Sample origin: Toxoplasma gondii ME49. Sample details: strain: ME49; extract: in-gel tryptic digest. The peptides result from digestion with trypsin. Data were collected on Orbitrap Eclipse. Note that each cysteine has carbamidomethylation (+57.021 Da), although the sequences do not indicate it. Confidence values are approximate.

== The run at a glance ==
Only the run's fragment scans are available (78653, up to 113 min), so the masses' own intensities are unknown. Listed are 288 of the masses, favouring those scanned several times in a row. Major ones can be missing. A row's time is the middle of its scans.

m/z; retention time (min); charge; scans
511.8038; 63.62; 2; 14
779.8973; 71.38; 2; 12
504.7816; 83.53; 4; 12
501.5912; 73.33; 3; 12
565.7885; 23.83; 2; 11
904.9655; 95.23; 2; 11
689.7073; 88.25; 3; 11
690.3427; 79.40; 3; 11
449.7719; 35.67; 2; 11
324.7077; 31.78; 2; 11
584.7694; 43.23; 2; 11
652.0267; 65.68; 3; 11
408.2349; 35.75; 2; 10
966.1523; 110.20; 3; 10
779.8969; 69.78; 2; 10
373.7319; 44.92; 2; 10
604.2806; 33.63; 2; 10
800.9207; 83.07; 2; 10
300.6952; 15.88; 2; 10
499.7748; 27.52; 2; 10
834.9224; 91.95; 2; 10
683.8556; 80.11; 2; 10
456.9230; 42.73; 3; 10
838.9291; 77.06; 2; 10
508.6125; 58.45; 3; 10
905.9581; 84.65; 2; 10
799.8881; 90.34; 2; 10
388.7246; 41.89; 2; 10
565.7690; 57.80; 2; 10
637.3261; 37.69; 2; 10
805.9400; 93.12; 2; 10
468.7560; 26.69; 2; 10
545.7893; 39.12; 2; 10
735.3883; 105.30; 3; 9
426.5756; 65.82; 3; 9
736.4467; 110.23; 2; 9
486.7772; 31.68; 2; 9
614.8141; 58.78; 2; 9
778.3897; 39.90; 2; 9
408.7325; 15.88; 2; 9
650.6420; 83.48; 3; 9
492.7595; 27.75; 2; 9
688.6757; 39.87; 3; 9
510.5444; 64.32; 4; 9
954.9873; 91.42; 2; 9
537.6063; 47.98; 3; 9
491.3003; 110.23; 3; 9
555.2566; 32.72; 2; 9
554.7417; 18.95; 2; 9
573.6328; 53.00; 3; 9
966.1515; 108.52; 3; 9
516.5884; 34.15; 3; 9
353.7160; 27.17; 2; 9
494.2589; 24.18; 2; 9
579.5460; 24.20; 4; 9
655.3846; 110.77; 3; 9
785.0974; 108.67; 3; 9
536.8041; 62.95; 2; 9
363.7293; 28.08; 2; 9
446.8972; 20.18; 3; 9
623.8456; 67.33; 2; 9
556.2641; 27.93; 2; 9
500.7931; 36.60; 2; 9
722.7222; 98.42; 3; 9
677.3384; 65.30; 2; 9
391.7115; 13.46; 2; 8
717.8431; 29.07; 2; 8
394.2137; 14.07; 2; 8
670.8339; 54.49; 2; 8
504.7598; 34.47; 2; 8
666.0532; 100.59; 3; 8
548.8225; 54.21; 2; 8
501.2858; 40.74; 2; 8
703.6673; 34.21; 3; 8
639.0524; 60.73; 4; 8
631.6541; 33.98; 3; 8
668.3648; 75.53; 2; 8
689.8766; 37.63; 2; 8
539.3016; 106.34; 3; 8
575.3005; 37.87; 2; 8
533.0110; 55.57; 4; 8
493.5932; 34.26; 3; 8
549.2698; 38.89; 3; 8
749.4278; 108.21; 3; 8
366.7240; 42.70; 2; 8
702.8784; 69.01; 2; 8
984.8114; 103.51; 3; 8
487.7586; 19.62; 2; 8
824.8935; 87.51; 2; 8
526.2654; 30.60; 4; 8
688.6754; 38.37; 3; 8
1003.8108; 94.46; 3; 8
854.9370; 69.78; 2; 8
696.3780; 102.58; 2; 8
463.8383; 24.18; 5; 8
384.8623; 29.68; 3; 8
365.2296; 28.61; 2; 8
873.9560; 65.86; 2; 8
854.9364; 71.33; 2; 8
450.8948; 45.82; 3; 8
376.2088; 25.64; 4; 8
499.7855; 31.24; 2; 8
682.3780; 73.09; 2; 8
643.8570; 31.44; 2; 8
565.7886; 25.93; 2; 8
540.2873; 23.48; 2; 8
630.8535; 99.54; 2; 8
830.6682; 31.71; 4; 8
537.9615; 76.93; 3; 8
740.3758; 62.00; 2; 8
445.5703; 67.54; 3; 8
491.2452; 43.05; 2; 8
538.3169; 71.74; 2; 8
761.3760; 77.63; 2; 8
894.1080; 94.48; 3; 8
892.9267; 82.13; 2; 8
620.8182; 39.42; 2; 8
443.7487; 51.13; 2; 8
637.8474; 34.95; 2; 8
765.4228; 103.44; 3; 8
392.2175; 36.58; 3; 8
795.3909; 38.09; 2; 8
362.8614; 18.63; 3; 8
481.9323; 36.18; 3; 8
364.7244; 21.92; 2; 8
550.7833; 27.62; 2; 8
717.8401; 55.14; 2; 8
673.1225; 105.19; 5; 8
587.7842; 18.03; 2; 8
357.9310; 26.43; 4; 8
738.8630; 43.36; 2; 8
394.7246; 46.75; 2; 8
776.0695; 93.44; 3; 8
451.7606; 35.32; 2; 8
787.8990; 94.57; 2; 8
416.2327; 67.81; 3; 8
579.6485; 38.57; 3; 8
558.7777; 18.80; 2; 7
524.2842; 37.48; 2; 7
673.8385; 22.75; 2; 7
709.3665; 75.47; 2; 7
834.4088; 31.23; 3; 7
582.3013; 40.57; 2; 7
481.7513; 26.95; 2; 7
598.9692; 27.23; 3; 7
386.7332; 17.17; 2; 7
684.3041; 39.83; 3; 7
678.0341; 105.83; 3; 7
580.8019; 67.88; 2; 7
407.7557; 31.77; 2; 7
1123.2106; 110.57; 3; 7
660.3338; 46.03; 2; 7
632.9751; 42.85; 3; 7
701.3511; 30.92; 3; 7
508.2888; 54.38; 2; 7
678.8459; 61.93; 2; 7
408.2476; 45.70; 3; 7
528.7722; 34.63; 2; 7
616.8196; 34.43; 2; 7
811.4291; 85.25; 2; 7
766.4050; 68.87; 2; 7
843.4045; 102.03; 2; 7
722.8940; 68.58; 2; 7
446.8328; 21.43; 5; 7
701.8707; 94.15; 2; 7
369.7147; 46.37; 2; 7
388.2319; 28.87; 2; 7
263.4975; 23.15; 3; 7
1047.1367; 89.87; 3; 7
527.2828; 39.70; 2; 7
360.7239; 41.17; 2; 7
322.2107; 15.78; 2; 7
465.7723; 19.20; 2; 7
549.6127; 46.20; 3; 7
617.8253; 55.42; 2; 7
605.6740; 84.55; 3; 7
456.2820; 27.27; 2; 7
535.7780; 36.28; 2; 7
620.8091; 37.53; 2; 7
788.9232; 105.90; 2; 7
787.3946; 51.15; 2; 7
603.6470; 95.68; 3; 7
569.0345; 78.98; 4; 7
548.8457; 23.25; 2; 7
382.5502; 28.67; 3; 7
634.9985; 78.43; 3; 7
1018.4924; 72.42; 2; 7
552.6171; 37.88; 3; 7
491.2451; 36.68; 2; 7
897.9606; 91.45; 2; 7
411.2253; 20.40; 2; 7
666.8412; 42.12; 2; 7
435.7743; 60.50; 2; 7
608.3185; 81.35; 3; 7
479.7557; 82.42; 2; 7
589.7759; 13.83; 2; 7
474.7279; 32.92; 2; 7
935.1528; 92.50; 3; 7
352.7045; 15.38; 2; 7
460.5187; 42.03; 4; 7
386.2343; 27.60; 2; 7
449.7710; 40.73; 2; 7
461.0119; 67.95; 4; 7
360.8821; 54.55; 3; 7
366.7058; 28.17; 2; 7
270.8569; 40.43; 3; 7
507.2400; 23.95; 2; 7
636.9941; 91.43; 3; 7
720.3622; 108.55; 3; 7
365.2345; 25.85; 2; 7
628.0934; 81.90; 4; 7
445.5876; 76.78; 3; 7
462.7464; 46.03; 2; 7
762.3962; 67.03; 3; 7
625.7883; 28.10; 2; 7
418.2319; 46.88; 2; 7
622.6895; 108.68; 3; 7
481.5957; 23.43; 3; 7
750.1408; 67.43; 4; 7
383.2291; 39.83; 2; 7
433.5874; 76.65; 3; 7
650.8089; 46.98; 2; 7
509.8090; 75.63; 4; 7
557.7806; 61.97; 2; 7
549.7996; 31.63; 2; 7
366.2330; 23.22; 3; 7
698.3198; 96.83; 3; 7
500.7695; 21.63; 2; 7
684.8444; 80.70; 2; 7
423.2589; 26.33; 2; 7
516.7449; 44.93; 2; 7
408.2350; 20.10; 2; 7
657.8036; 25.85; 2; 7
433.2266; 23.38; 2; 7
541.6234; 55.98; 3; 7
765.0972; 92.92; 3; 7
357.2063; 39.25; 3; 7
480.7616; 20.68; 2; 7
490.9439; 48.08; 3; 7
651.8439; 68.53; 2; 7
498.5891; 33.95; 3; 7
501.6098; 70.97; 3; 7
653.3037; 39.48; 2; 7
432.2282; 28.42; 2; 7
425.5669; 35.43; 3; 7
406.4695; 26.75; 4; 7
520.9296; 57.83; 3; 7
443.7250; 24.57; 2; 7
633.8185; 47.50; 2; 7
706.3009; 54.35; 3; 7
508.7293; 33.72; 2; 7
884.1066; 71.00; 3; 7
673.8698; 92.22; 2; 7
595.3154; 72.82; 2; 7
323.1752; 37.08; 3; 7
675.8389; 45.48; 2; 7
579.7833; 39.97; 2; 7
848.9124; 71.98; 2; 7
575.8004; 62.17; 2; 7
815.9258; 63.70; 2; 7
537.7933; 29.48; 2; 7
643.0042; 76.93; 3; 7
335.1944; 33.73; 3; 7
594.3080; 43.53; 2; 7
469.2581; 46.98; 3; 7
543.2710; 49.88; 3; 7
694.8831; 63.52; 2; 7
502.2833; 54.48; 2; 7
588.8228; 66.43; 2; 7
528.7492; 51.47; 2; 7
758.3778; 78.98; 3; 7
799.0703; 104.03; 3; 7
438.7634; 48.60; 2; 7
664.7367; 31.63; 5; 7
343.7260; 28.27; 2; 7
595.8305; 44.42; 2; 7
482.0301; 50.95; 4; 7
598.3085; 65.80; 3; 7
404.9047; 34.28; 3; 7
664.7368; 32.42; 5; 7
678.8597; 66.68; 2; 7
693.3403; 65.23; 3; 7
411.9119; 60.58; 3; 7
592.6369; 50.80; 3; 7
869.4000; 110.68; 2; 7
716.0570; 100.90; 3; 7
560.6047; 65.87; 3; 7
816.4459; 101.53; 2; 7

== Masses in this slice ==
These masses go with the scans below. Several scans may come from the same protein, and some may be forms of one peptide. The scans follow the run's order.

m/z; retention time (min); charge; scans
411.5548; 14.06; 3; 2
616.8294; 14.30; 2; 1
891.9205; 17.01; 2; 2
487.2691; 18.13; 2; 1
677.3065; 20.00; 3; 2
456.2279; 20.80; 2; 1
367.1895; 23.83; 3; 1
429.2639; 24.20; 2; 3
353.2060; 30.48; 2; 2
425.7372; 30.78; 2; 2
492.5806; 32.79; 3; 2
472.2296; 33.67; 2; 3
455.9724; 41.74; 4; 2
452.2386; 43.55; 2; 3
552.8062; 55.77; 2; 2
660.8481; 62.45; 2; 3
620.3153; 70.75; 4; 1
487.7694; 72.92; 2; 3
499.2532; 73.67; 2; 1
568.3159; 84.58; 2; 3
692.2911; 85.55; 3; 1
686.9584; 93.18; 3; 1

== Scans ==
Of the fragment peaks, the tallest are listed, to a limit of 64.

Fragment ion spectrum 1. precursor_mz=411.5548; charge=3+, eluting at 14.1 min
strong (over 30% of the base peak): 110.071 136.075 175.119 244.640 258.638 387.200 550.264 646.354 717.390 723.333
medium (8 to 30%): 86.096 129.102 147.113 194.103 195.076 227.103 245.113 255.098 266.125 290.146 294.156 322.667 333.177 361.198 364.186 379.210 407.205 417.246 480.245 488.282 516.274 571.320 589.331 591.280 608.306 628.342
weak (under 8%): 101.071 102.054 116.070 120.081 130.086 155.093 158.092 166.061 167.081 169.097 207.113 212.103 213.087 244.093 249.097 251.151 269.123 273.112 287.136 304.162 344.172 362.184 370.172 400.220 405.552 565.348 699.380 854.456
Interpreted peaks: y1 +R at 175.119 | y2 +E at 304.162 | y3 +L at 417.246 | y4 +A at 488.282 | y5 +T at 589.331 | y6 +G at 646.354 | y7 +A at 717.390 | y8 +H at 854.456 | b2 +HQ at 266.125 | b3 +L at 379.210 | b4(2+) +H at 258.638 | b5(2+) +A at 294.156 | b6(2+) +G at 322.667 | y1-NH3 at 158.092 | y2-NH3 at 287.136 | y3-NH3 at 400.220 | y5-H2O at 571.320 | y6-H2O at 628.342 | y7-H2O at 699.380 | b2-NH3 at 249.097 | b3-H2O at 361.198 | b3-NH3 at 362.184 | b7-H2O(2+) at 364.186 | precursor-H2O(3+) at 405.552 | int(LH) at 251.151 | immonium L/I at 86.096 | immonium Q at 101.071 | immonium E at 102.054 | immonium H at 110.071
Candidate: HQLHAGTALER (secure, 99%)
Protein: Coatomer subunit delta (TGME49_221522, S8F7Y2)
Likely interfering peptide: VDQFGEK (2+), giving y1 at 147.113 | y3 at 333.177 | y4 at 480.245 | y5 at 608.306 | y6 at 723.333

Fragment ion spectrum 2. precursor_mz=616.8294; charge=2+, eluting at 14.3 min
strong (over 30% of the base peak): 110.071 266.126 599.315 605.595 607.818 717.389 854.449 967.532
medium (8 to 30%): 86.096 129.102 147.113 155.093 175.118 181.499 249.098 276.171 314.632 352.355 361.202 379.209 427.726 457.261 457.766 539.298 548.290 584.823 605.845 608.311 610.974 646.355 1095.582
The same neutral mass as scan 1, in a different charge state and at about the same time. Recurring here: scan 1's b2, b3, y1, y6, y7 and y8.
Interpreted peaks: y1 +R at 175.118 | y6 at 646.355 | y7 +A at 717.389 | y8 +H at 854.449 | y8(2+) at 427.726 | y9 +L at 967.532 | y10 +Q at 1095.582 | y10(2+) at 548.290 | b2 +HQ at 266.126 | b3 +L at 379.209 | y10-H2O(2+) at 539.298 | b2-NH3 at 249.098 | b3-H2O at 361.202 | precursor-H2O(2+) at 607.818 | precursor-NH3(2+) at 608.311 | immonium L/I at 86.096 | immonium H at 110.071
Candidate: HQLHAGTALER (secure, 99%)
Protein: Coatomer subunit delta (TGME49_221522, S8F7Y2)

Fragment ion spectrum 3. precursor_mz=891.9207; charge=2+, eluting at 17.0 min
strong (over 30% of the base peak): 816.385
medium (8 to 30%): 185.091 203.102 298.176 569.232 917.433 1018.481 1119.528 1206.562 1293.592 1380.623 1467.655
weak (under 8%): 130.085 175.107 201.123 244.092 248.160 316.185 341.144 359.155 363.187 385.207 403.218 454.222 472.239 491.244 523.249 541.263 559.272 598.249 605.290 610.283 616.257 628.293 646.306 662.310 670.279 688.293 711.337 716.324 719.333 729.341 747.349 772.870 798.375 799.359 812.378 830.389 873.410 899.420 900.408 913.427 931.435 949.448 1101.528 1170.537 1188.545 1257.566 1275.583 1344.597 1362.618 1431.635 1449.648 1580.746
Interpreted peaks: y2 +TK at 248.160 | y3 +D at 363.187 | y4 +Q at 491.244 | y5 +N at 605.290 | y6 +G at 662.310 | y7 +G at 719.333 | y8 +P at 816.385 | y9 +T at 917.433 | y10 +T at 1018.481 | y11 +T at 1119.528 | y12 +S at 1206.562 | y13 +S at 1293.592 | y14 +S at 1380.623 | y15 +S at 1467.655 | y16 +L at 1580.746 | b2 +TT at 203.102 | b3 +L at 316.185 | b4 +S at 403.218 | y1-NH3 at 130.085 | y8-H2O at 798.375 | y8-NH3 at 799.359 | y9-H2O at 899.420 | y9-NH3 at 900.408 | y12-H2O at 1188.545 | y14-H2O at 1362.618 | y15-H2O at 1449.648 | b2-H2O at 185.091 | b3-H2O at 298.176 | b4-H2O at 385.207 | b5-H2O at 472.239 | b6-H2O at 559.272 | b7-H2O at 646.306 | b8-H2O at 747.349 | b10-H2O at 949.448 | a2 at 175.107 | int(LS) at 201.123 | int(QD) at 244.092 | int(PGGNQD) at 569.232
Candidate: TTLSSSSTTTPGGNQDTK (secure, 99%)
Protein: Uncharacterized protein (TGME49_286650, S8F8D1)

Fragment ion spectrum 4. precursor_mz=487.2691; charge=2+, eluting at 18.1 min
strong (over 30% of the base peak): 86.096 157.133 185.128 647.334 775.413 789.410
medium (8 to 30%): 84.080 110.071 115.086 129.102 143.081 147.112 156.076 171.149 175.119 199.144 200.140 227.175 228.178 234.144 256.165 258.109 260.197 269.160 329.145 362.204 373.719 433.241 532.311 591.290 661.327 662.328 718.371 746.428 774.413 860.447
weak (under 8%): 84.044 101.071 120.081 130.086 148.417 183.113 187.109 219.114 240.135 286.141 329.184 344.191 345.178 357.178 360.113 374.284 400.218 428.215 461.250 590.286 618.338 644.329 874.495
Interpreted peaks: y1 +K at 147.112 | y2 +S at 234.144 | y3 +Q at 362.204 | y4 +A at 433.241 | y5 +V at 532.311 | y6 +D at 647.334 | y7 +A at 718.371 | y8 +A at 789.410 | y9 +A at 860.447 | b2 +LA at 185.128 | b3 +A at 256.165 | y1-H2O at 129.102 | y1-NH3 at 130.086 | y3-H2O at 344.191 | y3-NH3 at 345.178 | a2 at 157.133 | int(AA-CO) at 115.086 | int(AA) at 143.081 | int(AAD) at 258.109 | int(ADV) at 286.141 | int(AAAD) at 329.145 | int(AADV) at 357.178 | immonium Q-NH3 at 84.044 | immonium K-NH3 at 84.080 | immonium L/I at 86.096 | immonium Q at 101.071
Candidate: LAAADVAQSK (secure, 99%)
Protein: Importin-beta N-terminal domain-containing protein (TGME49_253730, A0A125YVZ6)
Likely interfering peptide: VVLAEQSAR (2+), giving y1 at 175.119 | b2 at 199.144 | y4 at 461.250 | y5 at 590.286 | y6 at 661.327 | y7 at 774.413

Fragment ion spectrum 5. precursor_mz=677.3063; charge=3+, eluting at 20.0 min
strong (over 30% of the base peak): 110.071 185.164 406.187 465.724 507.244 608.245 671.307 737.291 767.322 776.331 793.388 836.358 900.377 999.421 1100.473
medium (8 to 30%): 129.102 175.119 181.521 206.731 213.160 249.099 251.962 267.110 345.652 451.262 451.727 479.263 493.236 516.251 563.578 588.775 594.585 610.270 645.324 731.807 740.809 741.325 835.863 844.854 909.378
Interpreted peaks: y1 +R at 175.119 | y3 +CA at 406.187 | y5 +SD at 608.245 | y6 +E at 737.291 | y7 +V at 836.358 | y8 +Y at 999.421 | y9 +T at 1100.473 | y13(2+) at 740.809 | y14(2+) +A at 776.331 | y15(2+) +H at 844.854 | y15(3+) at 563.578 | y16(2+) +E at 909.378 | b2 +LV at 213.160 | b4 +EH at 479.263 | b8 at 793.388 | b9(2+) +H at 465.724 | b10(2+) +T at 516.251 | y10-H2O(2+) at 610.270 | y13-H2O(2+) at 731.807 | y14-H2O(2+) at 767.322 | y15-H2O(2+) at 835.863 | y16-H2O(2+) at 900.377 | b10-H2O(2+) at 507.244 | b11-H2O(2+) at 588.775 | a2 at 185.164 | precursor-H2O(3+) at 671.307 | int(EH-H2O) at 249.099 | int(EH) at 267.110 | immonium H at 110.071
Candidate: LVEHAGADHTYVESDCAR (secure, 99%)
Protein: Coatomer subunit delta (TGME49_221522, S8F7Y2)

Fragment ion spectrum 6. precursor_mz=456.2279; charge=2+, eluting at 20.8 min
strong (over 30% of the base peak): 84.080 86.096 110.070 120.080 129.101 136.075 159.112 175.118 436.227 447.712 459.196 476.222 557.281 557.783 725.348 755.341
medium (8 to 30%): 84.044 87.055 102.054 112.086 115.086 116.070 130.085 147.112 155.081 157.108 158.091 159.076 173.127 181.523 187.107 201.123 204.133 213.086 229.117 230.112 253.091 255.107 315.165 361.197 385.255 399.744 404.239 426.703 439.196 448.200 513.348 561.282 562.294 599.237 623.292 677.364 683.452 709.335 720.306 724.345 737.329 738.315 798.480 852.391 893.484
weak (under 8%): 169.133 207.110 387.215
Interpreted peaks: y1 +R at 175.118 | y3 +FN at 436.227 | y6 +GFD at 755.341 | b3 +RGF at 361.197 | b4 +D at 476.222 | b5 +F at 623.292 | b6 +N at 737.329 | y1-H2O at 157.108 | y1-NH3 at 158.091 | y6-NH3 at 738.315 | b4-NH3 at 459.196 | b6-NH3 at 720.306 | a6 at 709.335 | precursor-NH3(2+) at 447.712 | immonium N at 87.055 | immonium R-NH3 at 112.086 | immonium F at 120.080
Candidate: RGFDFNR (secure, 99%)
Protein: Uncharacterized protein (TGME49_286650, S8F8D1)

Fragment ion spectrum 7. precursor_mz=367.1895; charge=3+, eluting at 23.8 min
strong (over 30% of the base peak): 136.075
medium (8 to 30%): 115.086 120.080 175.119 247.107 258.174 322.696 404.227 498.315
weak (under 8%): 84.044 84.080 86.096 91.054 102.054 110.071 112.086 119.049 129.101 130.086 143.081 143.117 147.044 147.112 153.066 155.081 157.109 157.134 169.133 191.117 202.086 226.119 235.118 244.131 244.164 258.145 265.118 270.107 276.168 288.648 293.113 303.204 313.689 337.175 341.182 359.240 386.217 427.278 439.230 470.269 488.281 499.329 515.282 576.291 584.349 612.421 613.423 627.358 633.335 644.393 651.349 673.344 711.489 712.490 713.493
Interpreted peaks: y1 +R at 175.119 | y4(2+) +ALR at 258.174 | y5(2+) +E at 322.696 | y6(2+) +Y at 404.227 | b2 +EY at 293.113 | y1-H2O at 157.109 | y3-NH3 at 427.278 | y4-NH3 at 498.315 | y5-NH3 at 627.358 | y5-H2O(2+) at 313.689 | a1 at 102.054 | a2 at 265.118 | int(EALR) at 470.269 | immonium E-H2O at 84.044 | immonium L/I at 86.096 | immonium R-NH3 at 112.086 | immonium Y at 136.075
Candidate: EYYEALRR (secure, 99%)
Protein: Uncharacterized protein (TGME49_286650, S8F8D1)

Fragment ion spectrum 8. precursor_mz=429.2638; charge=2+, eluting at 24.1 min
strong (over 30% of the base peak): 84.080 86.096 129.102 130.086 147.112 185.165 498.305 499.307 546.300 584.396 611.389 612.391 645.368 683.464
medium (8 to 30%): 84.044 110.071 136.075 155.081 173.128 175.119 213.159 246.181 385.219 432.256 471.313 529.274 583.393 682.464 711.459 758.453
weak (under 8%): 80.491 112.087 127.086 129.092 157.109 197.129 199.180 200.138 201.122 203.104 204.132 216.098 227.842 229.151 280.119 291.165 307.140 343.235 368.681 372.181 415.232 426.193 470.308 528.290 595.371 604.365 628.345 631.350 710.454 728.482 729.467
Interpreted peaks: y1 +R at 175.119 | y4 +TGV at 432.256 | y5 +N at 546.300 | y6 +V at 645.368 | y7 +L at 758.453 | b2 +VL at 213.159 | y1-H2O at 157.109 | y4-NH3 at 415.232 | y5-H2O at 528.290 | y5-NH3 at 529.274 | y6-NH3 at 628.345 | a2 at 185.165 | immonium L/I at 86.096 | immonium R-NH3 at 112.087
Candidate: VLVNTGVR (secure, 99%)
Protein: Uncharacterized protein (TGME49_286650, S8F8D1)
Likely interfering peptide: RVELLVK (2+), giving y1 at 147.112 | y2 at 246.181 | b3 at 385.219 | b4 at 498.305 | b5 at 611.389 | b6 at 710.454

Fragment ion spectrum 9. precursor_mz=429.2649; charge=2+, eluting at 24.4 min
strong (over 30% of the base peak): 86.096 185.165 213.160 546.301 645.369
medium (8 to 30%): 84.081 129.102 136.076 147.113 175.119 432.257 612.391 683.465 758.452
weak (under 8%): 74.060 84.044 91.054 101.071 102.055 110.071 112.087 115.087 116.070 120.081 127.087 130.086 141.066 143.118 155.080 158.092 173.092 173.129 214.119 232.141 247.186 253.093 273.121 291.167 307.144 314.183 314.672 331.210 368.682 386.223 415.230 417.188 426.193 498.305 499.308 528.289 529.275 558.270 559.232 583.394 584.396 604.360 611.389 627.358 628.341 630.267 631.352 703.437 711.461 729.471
Same precursor as scan 8 and at about the same time. Recurring here: scan 8's b2, y1, y4, y5, y6 and y7.
Interpreted peaks: y1 +R at 175.119 | y3 +GV at 331.210 | y4 +T at 432.257 | y5 +N at 546.301 | y6 +V at 645.369 | y7 +L at 758.452 | b2 +VL at 213.160 | y1-NH3 at 158.092 | y3-NH3 at 314.183 | y4-NH3 at 415.230 | y5-H2O at 528.289 | y5-NH3 at 529.275 | y6-H2O at 627.358 | y6-NH3 at 628.341 | y6-NH3(2+) at 314.672 | a2 at 185.165 | int(VN) at 214.119 | int(NTG) at 273.121 | immonium T at 74.060 | immonium L/I at 86.096 | immonium R-NH3 at 112.087
Candidate: VLVNTGVR (secure, 99%)
Protein: Uncharacterized protein (TGME49_286650, S8F8D1)

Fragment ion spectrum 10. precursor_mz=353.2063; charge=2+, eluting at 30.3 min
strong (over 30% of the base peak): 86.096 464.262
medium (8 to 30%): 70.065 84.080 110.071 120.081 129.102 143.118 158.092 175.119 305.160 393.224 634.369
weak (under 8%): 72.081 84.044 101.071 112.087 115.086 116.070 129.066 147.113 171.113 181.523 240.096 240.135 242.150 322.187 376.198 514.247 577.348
Interpreted peaks: y1 +R at 175.119 | y2 +F at 322.187 | y3 +A at 393.224 | y4 +A at 464.262 | y5 +L at 577.348 | y6 +G at 634.369 | b2 +AG at 129.066 | b3 +L at 242.150 | y1-NH3 at 158.092 | y2-NH3 at 305.160 | y3-NH3 at 376.198 | a2 at 101.071 | int(GL-CO) at 143.118 | int(GL) at 171.113 | immonium L/I at 86.096 | immonium R-NH3 at 112.087 | immonium F at 120.081
Candidate: AGLAAFR (secure, 99%)
Protein: Coatomer subunit delta (TGME49_221522, S8F7Y2)

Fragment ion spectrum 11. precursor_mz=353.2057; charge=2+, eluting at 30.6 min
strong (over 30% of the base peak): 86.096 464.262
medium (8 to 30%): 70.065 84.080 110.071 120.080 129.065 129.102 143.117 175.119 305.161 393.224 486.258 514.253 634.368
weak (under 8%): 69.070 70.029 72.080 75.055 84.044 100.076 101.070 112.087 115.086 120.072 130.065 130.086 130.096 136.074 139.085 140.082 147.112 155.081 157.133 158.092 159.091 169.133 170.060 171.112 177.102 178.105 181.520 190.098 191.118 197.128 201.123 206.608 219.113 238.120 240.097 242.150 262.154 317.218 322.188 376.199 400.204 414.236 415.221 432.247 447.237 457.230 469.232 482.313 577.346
Same precursor as scan 10 and at about the same time. Recurring here: that scan's b2, b3, y1, y2, y3, y4, y5 and y6.
Interpreted peaks: y1 +R at 175.119 | y2 +F at 322.188 | y3 +A at 393.224 | y4 +A at 464.262 | y5 +L at 577.346 | y6 +G at 634.368 | b2 +AG at 129.065 | b3 +L at 242.150 | y1-NH3 at 158.092 | y2-NH3 at 305.161 | y3-NH3 at 376.199 | y4-NH3 at 447.237 | a2 at 101.070 | int(GL-CO) at 143.117 | int(GL) at 171.112 | int(AF-CO) at 191.118 | int(AF) at 219.113 | immonium L/I at 86.096 | immonium R-NH3 at 112.087 | immonium F at 120.080
Candidate: AGLAAFR (secure, 99%)
Protein: Coatomer subunit delta (TGME49_221522, S8F7Y2)

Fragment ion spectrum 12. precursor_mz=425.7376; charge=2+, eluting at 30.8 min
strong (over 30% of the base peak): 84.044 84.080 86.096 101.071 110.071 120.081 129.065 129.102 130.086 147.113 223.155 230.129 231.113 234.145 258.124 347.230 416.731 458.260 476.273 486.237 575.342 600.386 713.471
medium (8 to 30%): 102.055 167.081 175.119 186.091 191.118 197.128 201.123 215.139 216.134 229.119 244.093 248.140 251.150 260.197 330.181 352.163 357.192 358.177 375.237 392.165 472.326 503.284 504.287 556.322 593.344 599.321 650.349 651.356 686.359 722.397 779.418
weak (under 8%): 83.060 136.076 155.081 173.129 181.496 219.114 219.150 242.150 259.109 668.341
Interpreted peaks: y1 +K at 147.113 | y2 +S at 234.145 | y3 +I at 347.230 | y4 +E at 476.273 | y5 +V at 575.342 | y1-H2O at 129.102 | y1-NH3 at 130.086 | y2-H2O at 216.134 | y4-H2O at 458.260 | y4-NH3(2+) at 230.129 | b2-H2O at 258.124 | b2-NH3 at 259.109 | b3-H2O at 357.192 | b3-NH3 at 358.177 | b4-H2O at 486.237 | b5-H2O at 599.321 | b6-H2O at 686.359 | a1 at 101.071 | a2 at 248.140 | precursor-H2O(2+) at 416.731 | int(IS-CO) at 173.129 | int(IS) at 201.123 | int(VE) at 229.119 | immonium E-H2O at 84.044 | immonium K-NH3 at 84.080 | immonium L/I at 86.096 | immonium E at 102.055 | immonium F at 120.081
Candidate: QFVEISK (secure, 99%)
Protein: Coatomer subunit delta (TGME49_221522, S8F7Y2)

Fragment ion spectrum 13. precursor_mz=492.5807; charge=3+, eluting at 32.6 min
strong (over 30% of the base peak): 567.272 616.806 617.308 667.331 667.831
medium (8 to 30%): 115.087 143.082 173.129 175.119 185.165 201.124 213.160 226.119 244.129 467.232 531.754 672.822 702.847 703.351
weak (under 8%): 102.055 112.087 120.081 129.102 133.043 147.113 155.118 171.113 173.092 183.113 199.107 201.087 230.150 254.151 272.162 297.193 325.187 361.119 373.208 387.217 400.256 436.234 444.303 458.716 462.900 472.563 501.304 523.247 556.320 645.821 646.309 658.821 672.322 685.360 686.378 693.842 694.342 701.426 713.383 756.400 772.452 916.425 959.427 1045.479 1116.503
Interpreted peaks: y1 +R at 175.119 | y3 +LR at 444.303 | y6(2+) +AEE at 387.217 | y7(2+) +C at 467.232 | y8(2+) +E at 531.754 | y9(2+) +A at 567.272 | y10(2+) +V at 616.806 | y11(2+) +T at 667.331 | y12(2+) +A at 702.847 | b2 +AA at 143.082 | b3 +T at 244.129 | y4-NH3 at 556.320 | y5-NH3 at 685.360 | y6-NH3 at 756.400 | y7-NH3 at 916.425 | y7-NH3(2+) at 458.716 | y8-NH3 at 1045.479 | y9-NH3 at 1116.503 | y11-NH3(2+) at 658.821 | y12-H2O(2+) at 693.842 | y12-NH3(2+) at 694.342 | b3-H2O at 226.119 | b4-H2O at 325.187 | a2 at 115.087 | int(VA) at 171.113 | int(AT) at 173.092 | int(TV-CO) at 173.129 | int(TV-H2O) at 183.113 | int(AE) at 201.087 | int(TV) at 201.124 | int(ATV-H2O) at 254.151 | int(ATV) at 272.162 | int(AEC) at 361.119 | immonium E at 102.055 | immonium R-NH3 at 112.087 | immonium C(cam) at 133.043 | y10(2+) 13C at 617.308 | y11(2+) 13C at 667.831 | y12(2+) 13C at 703.351
Candidate: AATVAECAEELRR (secure, 99%)
Protein: Uncharacterized protein (TGME49_286650, S8F8D1)

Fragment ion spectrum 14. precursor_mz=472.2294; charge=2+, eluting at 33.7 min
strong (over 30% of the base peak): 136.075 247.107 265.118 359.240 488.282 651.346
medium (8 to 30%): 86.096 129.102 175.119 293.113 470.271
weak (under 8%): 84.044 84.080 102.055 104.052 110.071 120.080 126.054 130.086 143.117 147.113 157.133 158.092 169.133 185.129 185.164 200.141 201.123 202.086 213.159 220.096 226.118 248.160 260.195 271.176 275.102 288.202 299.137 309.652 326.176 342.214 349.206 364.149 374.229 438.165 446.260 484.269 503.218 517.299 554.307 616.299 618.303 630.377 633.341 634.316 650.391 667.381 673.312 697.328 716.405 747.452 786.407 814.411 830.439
Relative to scan 7, the neutral mass is about 156.10 Da lighter. The peaks in common include that scan's b2 and y1. Shifted by that mass, divided by the ion's charge: that scan's y6(2+) to 326.176 (y5(2+) here).
Interpreted peaks: y1 +R at 175.119 | y2 +L at 288.202 | y3 +A at 359.240 | y4 +E at 488.282 | y5 +Y at 651.346 | y5(2+) at 326.176 | y6 +Y at 814.411 | b2 +EY at 293.113 | y1-NH3 at 158.092 | y2-NH3 at 271.176 | y3-NH3 at 342.214 | y4-H2O at 470.271 | y5-H2O at 633.341 | y5-NH3 at 634.316 | b2-H2O at 275.102 | b3-H2O at 438.165 | a1 at 102.055 | a2 at 265.118 | int(AL-CO) at 157.133 | int(AL) at 185.129 | int(YEA) at 364.149 | immonium E-H2O at 84.044 | immonium L/I at 86.096 | immonium Y at 136.075
Candidate: EYYEALR (secure, 99%)
Protein: Uncharacterized protein (TGME49_286650, S8F8D1)
Likely interfering peptide: GLKSDGDLIAPTTK (3+), giving y1 at 147.113 | y2 at 248.160 | y3 at 349.206 | y4 at 446.260 | y5 at 517.299 | y6 at 630.377 | b7 at 673.312

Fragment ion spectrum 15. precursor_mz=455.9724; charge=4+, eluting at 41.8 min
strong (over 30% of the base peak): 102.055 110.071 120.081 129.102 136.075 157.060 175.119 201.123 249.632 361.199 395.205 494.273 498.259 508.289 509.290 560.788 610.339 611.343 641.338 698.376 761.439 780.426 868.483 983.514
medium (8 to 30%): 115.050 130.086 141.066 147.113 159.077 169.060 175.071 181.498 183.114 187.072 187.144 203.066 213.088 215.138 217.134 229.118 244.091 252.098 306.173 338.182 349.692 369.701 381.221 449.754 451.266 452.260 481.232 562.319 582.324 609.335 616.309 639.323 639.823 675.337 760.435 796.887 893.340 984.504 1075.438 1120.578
Interpreted peaks: y1 +R at 175.119 | y2 +W at 361.199 | y3 +H at 498.259 | y3(2+) at 249.632 | y4 +I at 611.343 | y4(2+) at 306.173 | y5 +S at 698.376 | y5(2+) at 349.692 | y7 +GL at 868.483 | y8 +D at 983.514 | y9 +H at 1120.578 | y9(2+) at 560.788 | y11(2+) +TQ at 675.337 | y14(2+) +GGE at 796.887 | b2 +VE at 229.118 | y3-NH3 at 481.232 | y10-NH3(2+) at 616.309 | a2 at 201.123 | int(GG) at 115.050 | int(EG-CO) at 159.077 | int(EG-H2O) at 169.060 | int(EG) at 187.072 | int(EGG) at 244.091 | int(SIH) at 338.182 | int(LSIH) at 451.266 | immonium E at 102.055 | immonium H at 110.071
Candidate: VEGGETQHDGLSIHWR (secure, 99%)
Protein: Coatomer subunit delta (TGME49_221522, S8F7Y2)

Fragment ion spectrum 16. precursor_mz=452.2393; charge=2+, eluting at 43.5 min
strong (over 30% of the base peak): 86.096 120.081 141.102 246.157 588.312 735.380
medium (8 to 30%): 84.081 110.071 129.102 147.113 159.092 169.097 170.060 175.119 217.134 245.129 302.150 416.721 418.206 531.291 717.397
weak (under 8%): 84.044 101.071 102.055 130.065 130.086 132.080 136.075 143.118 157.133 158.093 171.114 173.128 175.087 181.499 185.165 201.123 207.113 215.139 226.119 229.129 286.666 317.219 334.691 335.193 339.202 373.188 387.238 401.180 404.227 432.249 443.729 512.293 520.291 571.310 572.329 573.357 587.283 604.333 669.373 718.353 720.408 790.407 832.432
Interpreted peaks: y1 +R at 175.119 | y2 +A at 246.157 | y4 +GD at 418.206 | y5 +L at 531.291 | y6 +G at 588.312 | y7 +F at 735.380 | y8 +P at 832.432 | y8(2+) at 416.721 | b2 +AP at 169.097 | b4 +FG at 373.188 | y1-NH3 at 158.093 | y2-NH3 at 229.129 | y4-NH3 at 401.180 | y7-NH3 at 718.353 | a2 at 141.102 | precursor-NH3(2+) at 443.729 | int(GL-CO) at 143.118 | int(GL) at 171.114 | int(PF-CO) at 217.134 | int(PF) at 245.129 | int(PFG) at 302.150 | int(PFGLGD) at 587.283 | immonium L/I at 86.096 | immonium F at 120.081
Candidate: APFGLGDAR (secure, 99%)
Protein: Coatomer subunit delta (TGME49_221522, S8F7Y2)

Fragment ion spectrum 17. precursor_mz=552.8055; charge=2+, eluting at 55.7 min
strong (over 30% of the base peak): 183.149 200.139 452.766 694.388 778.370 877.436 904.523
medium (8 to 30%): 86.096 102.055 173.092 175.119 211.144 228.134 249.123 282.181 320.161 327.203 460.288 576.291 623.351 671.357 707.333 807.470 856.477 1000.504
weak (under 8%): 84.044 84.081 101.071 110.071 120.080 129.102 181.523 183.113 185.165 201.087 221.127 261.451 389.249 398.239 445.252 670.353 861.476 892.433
Interpreted peaks: y1 +R at 175.119 | y3 +LT at 389.249 | y4 +A at 460.288 | y5 +Y at 623.351 | y6 +A at 694.388 | y7 +I at 807.470 | y8 +P at 904.523 | y8(2+) at 452.766 | b2 +AE at 201.087 | a2 at 173.092 | int(PIA) at 282.181 | immonium E-H2O at 84.044 | immonium L/I at 86.096 | immonium E at 102.055
Candidate: AEPIAYALTR (secure, 99%)
Protein: Coatomer subunit delta (TGME49_221522, S8F7Y2)

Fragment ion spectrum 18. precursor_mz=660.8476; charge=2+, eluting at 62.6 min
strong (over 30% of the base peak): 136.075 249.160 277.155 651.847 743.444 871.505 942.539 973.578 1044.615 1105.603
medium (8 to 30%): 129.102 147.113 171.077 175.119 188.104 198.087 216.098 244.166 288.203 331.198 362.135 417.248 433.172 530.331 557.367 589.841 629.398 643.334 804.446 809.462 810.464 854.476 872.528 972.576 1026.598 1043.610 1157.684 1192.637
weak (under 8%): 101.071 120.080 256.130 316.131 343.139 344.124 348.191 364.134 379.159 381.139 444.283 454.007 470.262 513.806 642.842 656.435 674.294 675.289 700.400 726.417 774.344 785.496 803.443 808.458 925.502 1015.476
Interpreted peaks: y1 +R at 175.119 | y2 +L at 288.203 | y3 +E at 417.248 | y4 +L at 530.331 | y5 +V at 629.398 | y6 +N at 743.444 | y7 +Q at 871.505 | y8 +A at 942.539 | y9 +Y at 1105.603 | y10 +S at 1192.637 | b2 +QS at 216.098 | b3 +Y at 379.159 | y6-NH3 at 726.417 | y7-NH3 at 854.476 | y8-NH3 at 925.502 | b2-H2O at 198.087 | b3-NH3 at 362.135 | b4-NH3 at 433.172 | b6-H2O at 674.294 | b7-NH3 at 774.344 | b9-H2O at 1015.476 | a1 at 101.071 | a2 at 188.104 | precursor-H2O(2+) at 651.847 | immonium Y at 136.075
Candidate: QSYAQNVLELR (secure, 99%)
Protein: Coatomer subunit delta (TGME49_221522, S8F7Y2)

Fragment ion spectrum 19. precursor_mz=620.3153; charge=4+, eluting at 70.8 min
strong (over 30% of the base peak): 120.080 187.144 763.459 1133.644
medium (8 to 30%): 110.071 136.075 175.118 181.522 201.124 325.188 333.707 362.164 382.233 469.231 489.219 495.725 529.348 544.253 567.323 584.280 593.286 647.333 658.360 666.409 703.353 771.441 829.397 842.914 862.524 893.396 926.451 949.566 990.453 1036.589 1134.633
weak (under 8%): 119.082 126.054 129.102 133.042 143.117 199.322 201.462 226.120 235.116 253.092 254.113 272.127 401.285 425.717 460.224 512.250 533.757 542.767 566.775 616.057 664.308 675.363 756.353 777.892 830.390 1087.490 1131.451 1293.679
Interpreted peaks: y1 +R at 175.118 | y3 +IL at 401.285 | y4 +Q at 529.348 | y5 +H at 666.409 | y5(2+) at 333.707 | y6 +P at 763.459 | y6(2+) at 382.233 | y7 +V at 862.524 | y8 +S at 949.566 | y9 +S at 1036.589 | y10 +P at 1133.644 | y10(2+) at 567.323 | y11 +C at 1293.679 | y11(2+) at 647.333 | b6 at 703.353 | b7(2+) +F at 425.717 | b8(2+) +S at 469.231 | b9(2+) +F at 542.767 | b10(2+) +T at 593.286 | y5-NH3(2+) at 325.188 | b8-H2O(2+) at 460.224 | b9-H2O(2+) at 533.757 | b10-H2O(2+) at 584.280 | b11-H2O(2+) at 664.308 | b13-H2O(2+) at 756.353 | a2 at 187.144 | a6 at 675.363 | precursor-NH3(4+) at 616.057 | int(HD) at 253.092 | int(PSS-H2O) at 254.113 | int(PSS) at 272.127 | int(HDVH) at 489.219 | immonium H at 110.071 | immonium F at 120.080 | immonium C(cam) at 133.042
Candidate: TLHDVHFSFTCPSSVPHQILR (secure, 99%)
Protein: Coatomer subunit delta (TGME49_221522, S8F7Y2)

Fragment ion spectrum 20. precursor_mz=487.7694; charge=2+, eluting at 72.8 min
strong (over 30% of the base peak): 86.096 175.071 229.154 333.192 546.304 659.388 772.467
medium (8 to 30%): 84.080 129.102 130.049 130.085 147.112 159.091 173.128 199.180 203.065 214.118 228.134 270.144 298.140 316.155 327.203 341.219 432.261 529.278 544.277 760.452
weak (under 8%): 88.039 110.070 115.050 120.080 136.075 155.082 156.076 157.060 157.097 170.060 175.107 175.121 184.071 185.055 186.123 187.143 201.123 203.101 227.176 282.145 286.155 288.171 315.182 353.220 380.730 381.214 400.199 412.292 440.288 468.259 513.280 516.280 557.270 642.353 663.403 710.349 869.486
Interpreted peaks: y1 +K at 147.112 | y2 +W at 333.192 | y3 +V at 432.261 | y4 +N at 546.304 | y5 +I at 659.388 | y6 +L at 772.467 | b2 +DS at 203.065 | b3 +L at 316.155 | b6 +INV at 642.353 | y1-H2O at 129.102 | y1-NH3 at 130.085 | y2-H2O at 315.182 | y4-NH3 at 529.278 | b2-H2O at 185.055 | b3-H2O at 298.140 | a1 at 88.039 | a2 at 175.071 | int(SL-CO) at 173.128 | int(NV-CO) at 186.123 | int(LI-CO) at 199.180 | int(SL) at 201.123 | int(NV) at 214.118 | int(LI) at 227.176 | int(IN) at 228.134 | int(VW) at 286.155 | int(INV) at 327.203 | int(LIN) at 341.219 | int(NVW) at 400.199 | int(LINV) at 440.288 | int(INVW) at 513.280 | immonium K-NH3 at 84.080 | immonium L/I at 86.096 | immonium W at 159.091
Candidate: DSLINVWK (secure, 99%)
Protein: Uncharacterized protein (TGME49_286650, S8F8D1)

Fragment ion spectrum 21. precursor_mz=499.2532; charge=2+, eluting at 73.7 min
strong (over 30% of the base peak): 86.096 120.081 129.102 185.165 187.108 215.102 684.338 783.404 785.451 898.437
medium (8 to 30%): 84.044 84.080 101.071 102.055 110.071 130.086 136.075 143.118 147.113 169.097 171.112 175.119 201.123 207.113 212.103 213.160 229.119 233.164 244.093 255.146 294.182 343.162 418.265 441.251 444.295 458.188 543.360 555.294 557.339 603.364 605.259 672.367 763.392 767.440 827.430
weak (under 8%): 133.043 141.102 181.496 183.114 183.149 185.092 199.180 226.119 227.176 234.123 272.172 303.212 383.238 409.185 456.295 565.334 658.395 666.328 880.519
Interpreted peaks: y1 +K at 147.113 | y2 +F at 294.182 | y3 +F at 441.251 | y4 +N at 555.294 | y5 +E at 684.338 | y6 +V at 783.404 | y7 +D at 898.437 | b2 +VD at 215.102 | y1-H2O at 129.102 | y1-NH3 at 130.086 | y5-H2O at 666.328 | a2 at 187.108 | int(VEN) at 343.162 | int(NFF) at 409.185 | int(DVEN) at 458.188 | immonium E-H2O at 84.044 | immonium K-NH3 at 84.080 | immonium E at 102.055 | immonium F at 120.081
Candidate: VDVENFFK (secure, 99%)
Protein: Importin-beta N-terminal domain-containing protein (TGME49_253730, A0A125YVZ6)

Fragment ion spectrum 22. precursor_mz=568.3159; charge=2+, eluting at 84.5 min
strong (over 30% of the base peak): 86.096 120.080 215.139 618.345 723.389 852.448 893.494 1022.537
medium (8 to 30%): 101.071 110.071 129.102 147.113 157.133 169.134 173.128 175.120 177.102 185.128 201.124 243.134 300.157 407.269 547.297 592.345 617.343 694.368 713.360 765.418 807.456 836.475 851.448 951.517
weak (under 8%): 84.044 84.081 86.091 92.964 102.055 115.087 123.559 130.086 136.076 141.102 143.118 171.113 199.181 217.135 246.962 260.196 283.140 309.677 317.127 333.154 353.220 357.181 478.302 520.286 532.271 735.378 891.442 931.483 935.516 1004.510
Interpreted peaks: y1 +K at 147.113 | y2 +L at 260.196 | y3 +F at 407.269 | y4 +A at 478.302 | y5 +N at 592.345 | y6 +M at 723.389 | y7 +L at 836.475 | y8 +G at 893.494 | y9 +E at 1022.537 | b2 +IE at 243.134 | b3 +G at 300.157 | y1-H2O at 129.102 | y1-NH3 at 130.086 | a2 at 215.139 | int(GL-CO) at 143.118 | int(GL) at 171.113 | int(MNA) at 317.127 | int(NAF) at 333.154 | immonium E-H2O at 84.044 | immonium K-NH3 at 84.081 | immonium L/I at 86.096 | immonium E at 102.055 | immonium F at 120.080
Candidate: IEGLMNAFLK (secure, 99%)
Protein: Coatomer subunit delta (TGME49_221522, S8F7Y2)
Likely interfering peptide: SLQLFPFQR (2+), giving y1 at 175.120 | b2 at 201.124 | y4 at 547.297 | y5 at 694.368 | y6 at 807.456 | y7 at 935.516

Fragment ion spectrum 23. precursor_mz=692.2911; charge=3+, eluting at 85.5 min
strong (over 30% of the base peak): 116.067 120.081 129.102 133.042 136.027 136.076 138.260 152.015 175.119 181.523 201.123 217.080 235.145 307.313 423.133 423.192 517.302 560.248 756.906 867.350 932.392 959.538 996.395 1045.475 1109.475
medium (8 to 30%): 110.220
Interpreted peaks: y3 +M(ox)EK at 423.192 | y4 +H at 560.248 | y6 +CF at 867.350 | y7 +E at 996.395 | y8 +L at 1109.475 | b2 +ES at 217.080 | y1-H2O at 129.102 | y7-CH4SO at 932.392 | y8-CH4SO at 1045.475 | int(CDF) at 423.133 | immonium F at 120.081 | immonium C(cam) at 133.042
Candidate: ESICDFDVLECFHM(ox)EK (probable, 90%)
Protein: Coatomer subunit delta (TGME49_221522, S8F7Y2)

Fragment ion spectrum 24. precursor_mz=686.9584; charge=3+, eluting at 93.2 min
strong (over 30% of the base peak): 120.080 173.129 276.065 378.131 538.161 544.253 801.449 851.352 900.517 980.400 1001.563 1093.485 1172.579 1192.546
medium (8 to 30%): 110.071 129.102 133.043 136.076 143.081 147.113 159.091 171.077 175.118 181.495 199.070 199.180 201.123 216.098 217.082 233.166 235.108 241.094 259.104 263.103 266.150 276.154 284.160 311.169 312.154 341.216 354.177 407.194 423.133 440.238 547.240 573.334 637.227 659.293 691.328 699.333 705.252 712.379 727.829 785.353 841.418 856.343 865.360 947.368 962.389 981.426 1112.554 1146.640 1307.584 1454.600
Compared with scan 23, this peptide measures about 16.00 Da lighter. Recurring here: that scan's b2. Shifted by that mass: scan 23's y3 to 407.194, y4 to 544.253, y6 to 851.352, y7 to 980.400, y8 to 1093.485.
Interpreted peaks: y1 +K at 147.113 | y2 +E at 276.154 | y3 +M at 407.194 | y4 +H at 544.253 | y5 +F at 691.328 | y6 +C at 851.352 | y7 +E at 980.400 | y8 +L at 1093.485 | y8(2+) at 547.240 | y9 +V at 1192.546 | y10 +D at 1307.584 | y11(2+) +F at 727.829 | y12(2+) +D at 785.353 | y13(2+) +C at 865.360 | b2 +ES at 217.082 | y1-H2O at 129.102 | y7-H2O at 962.389 | y13-H2O(2+) at 856.343 | b2-H2O at 199.070 | b3-H2O at 312.154 | int(DFD) at 378.131 | int(CDF) at 423.133 | int(CDFD) at 538.161 | immonium H at 110.071 | immonium F at 120.080 | immonium C(cam) at 133.043
Candidate: ESICDFDVLECFHMEK (secure, 99%)
Protein: Coatomer subunit delta (TGME49_221522, S8F7Y2)

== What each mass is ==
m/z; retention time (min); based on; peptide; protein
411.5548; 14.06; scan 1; HQLHAGTALER; Coatomer subunit delta (S8F7Y2)
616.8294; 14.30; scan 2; HQLHAGTALER; Coatomer subunit delta (S8F7Y2)
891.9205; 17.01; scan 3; TTLSSSSTTTPGGNQDTK; Uncharacterized protein (S8F8D1)
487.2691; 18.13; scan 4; LAAADVAQSK; Importin-beta N-terminal domain-containing protein (A0A125YVZ6)
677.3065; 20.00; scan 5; LVEHAGADHTYVESDCAR; Coatomer subunit delta (S8F7Y2)
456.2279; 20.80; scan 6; RGFDFNR; Uncharacterized protein (S8F8D1)
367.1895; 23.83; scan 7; EYYEALRR; Uncharacterized protein (S8F8D1)
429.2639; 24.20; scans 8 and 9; VLVNTGVR; Uncharacterized protein (S8F8D1)
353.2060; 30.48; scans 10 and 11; AGLAAFR; Coatomer subunit delta (S8F7Y2)
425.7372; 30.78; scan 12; QFVEISK; Coatomer subunit delta (S8F7Y2)
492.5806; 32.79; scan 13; AATVAECAEELRR; Uncharacterized protein (S8F8D1)
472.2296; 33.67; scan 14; EYYEALR; Uncharacterized protein (S8F8D1)
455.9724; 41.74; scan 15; VEGGETQHDGLSIHWR; Coatomer subunit delta (S8F7Y2)
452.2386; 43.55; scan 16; APFGLGDAR; Coatomer subunit delta (S8F7Y2)
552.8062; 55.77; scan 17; AEPIAYALTR; Coatomer subunit delta (S8F7Y2)
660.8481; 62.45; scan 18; QSYAQNVLELR; Coatomer subunit delta (S8F7Y2)
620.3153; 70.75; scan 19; TLHDVHFSFTCPSSVPHQILR; Coatomer subunit delta (S8F7Y2)
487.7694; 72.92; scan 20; DSLINVWK; Uncharacterized protein (S8F8D1)
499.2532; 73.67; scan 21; VDVENFFK; Importin-beta N-terminal domain-containing protein (A0A125YVZ6)
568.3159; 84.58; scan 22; IEGLMNAFLK; Coatomer subunit delta (S8F7Y2)
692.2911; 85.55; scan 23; ESICDFDVLECFHM(ox)EK; Coatomer subunit delta (S8F7Y2)
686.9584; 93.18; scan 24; ESICDFDVLECFHMEK; Coatomer subunit delta (S8F7Y2)

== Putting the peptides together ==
- Scans 1, 2, 5, 10, 11, 12, 15, 16, 17, 18, 19, 22, 23 and 24: 11 peptides of Coatomer subunit delta (TGME49_221522, S8F7Y2). These scans cover residues 11-17, 20-47, 263-271, 277-287, 373-379, 398-408, 464-500 and 536-561 of its 571 residues.
- Scans 3, 6, 7, 8, 9, 13, 14 and 20: 7 peptides of Uncharacterized protein (TGME49_286650, S8F8D1). These scans cover residues 57-64, 122-148 and 158-183 of its 185 residues.
- Scans 4 and 21: 2 peptides of Importin-beta N-terminal domain-containing protein (TGME49_253730, A0A125YVZ6). These scans cover residues 520-527 and 997-1006 of its 1049 residues.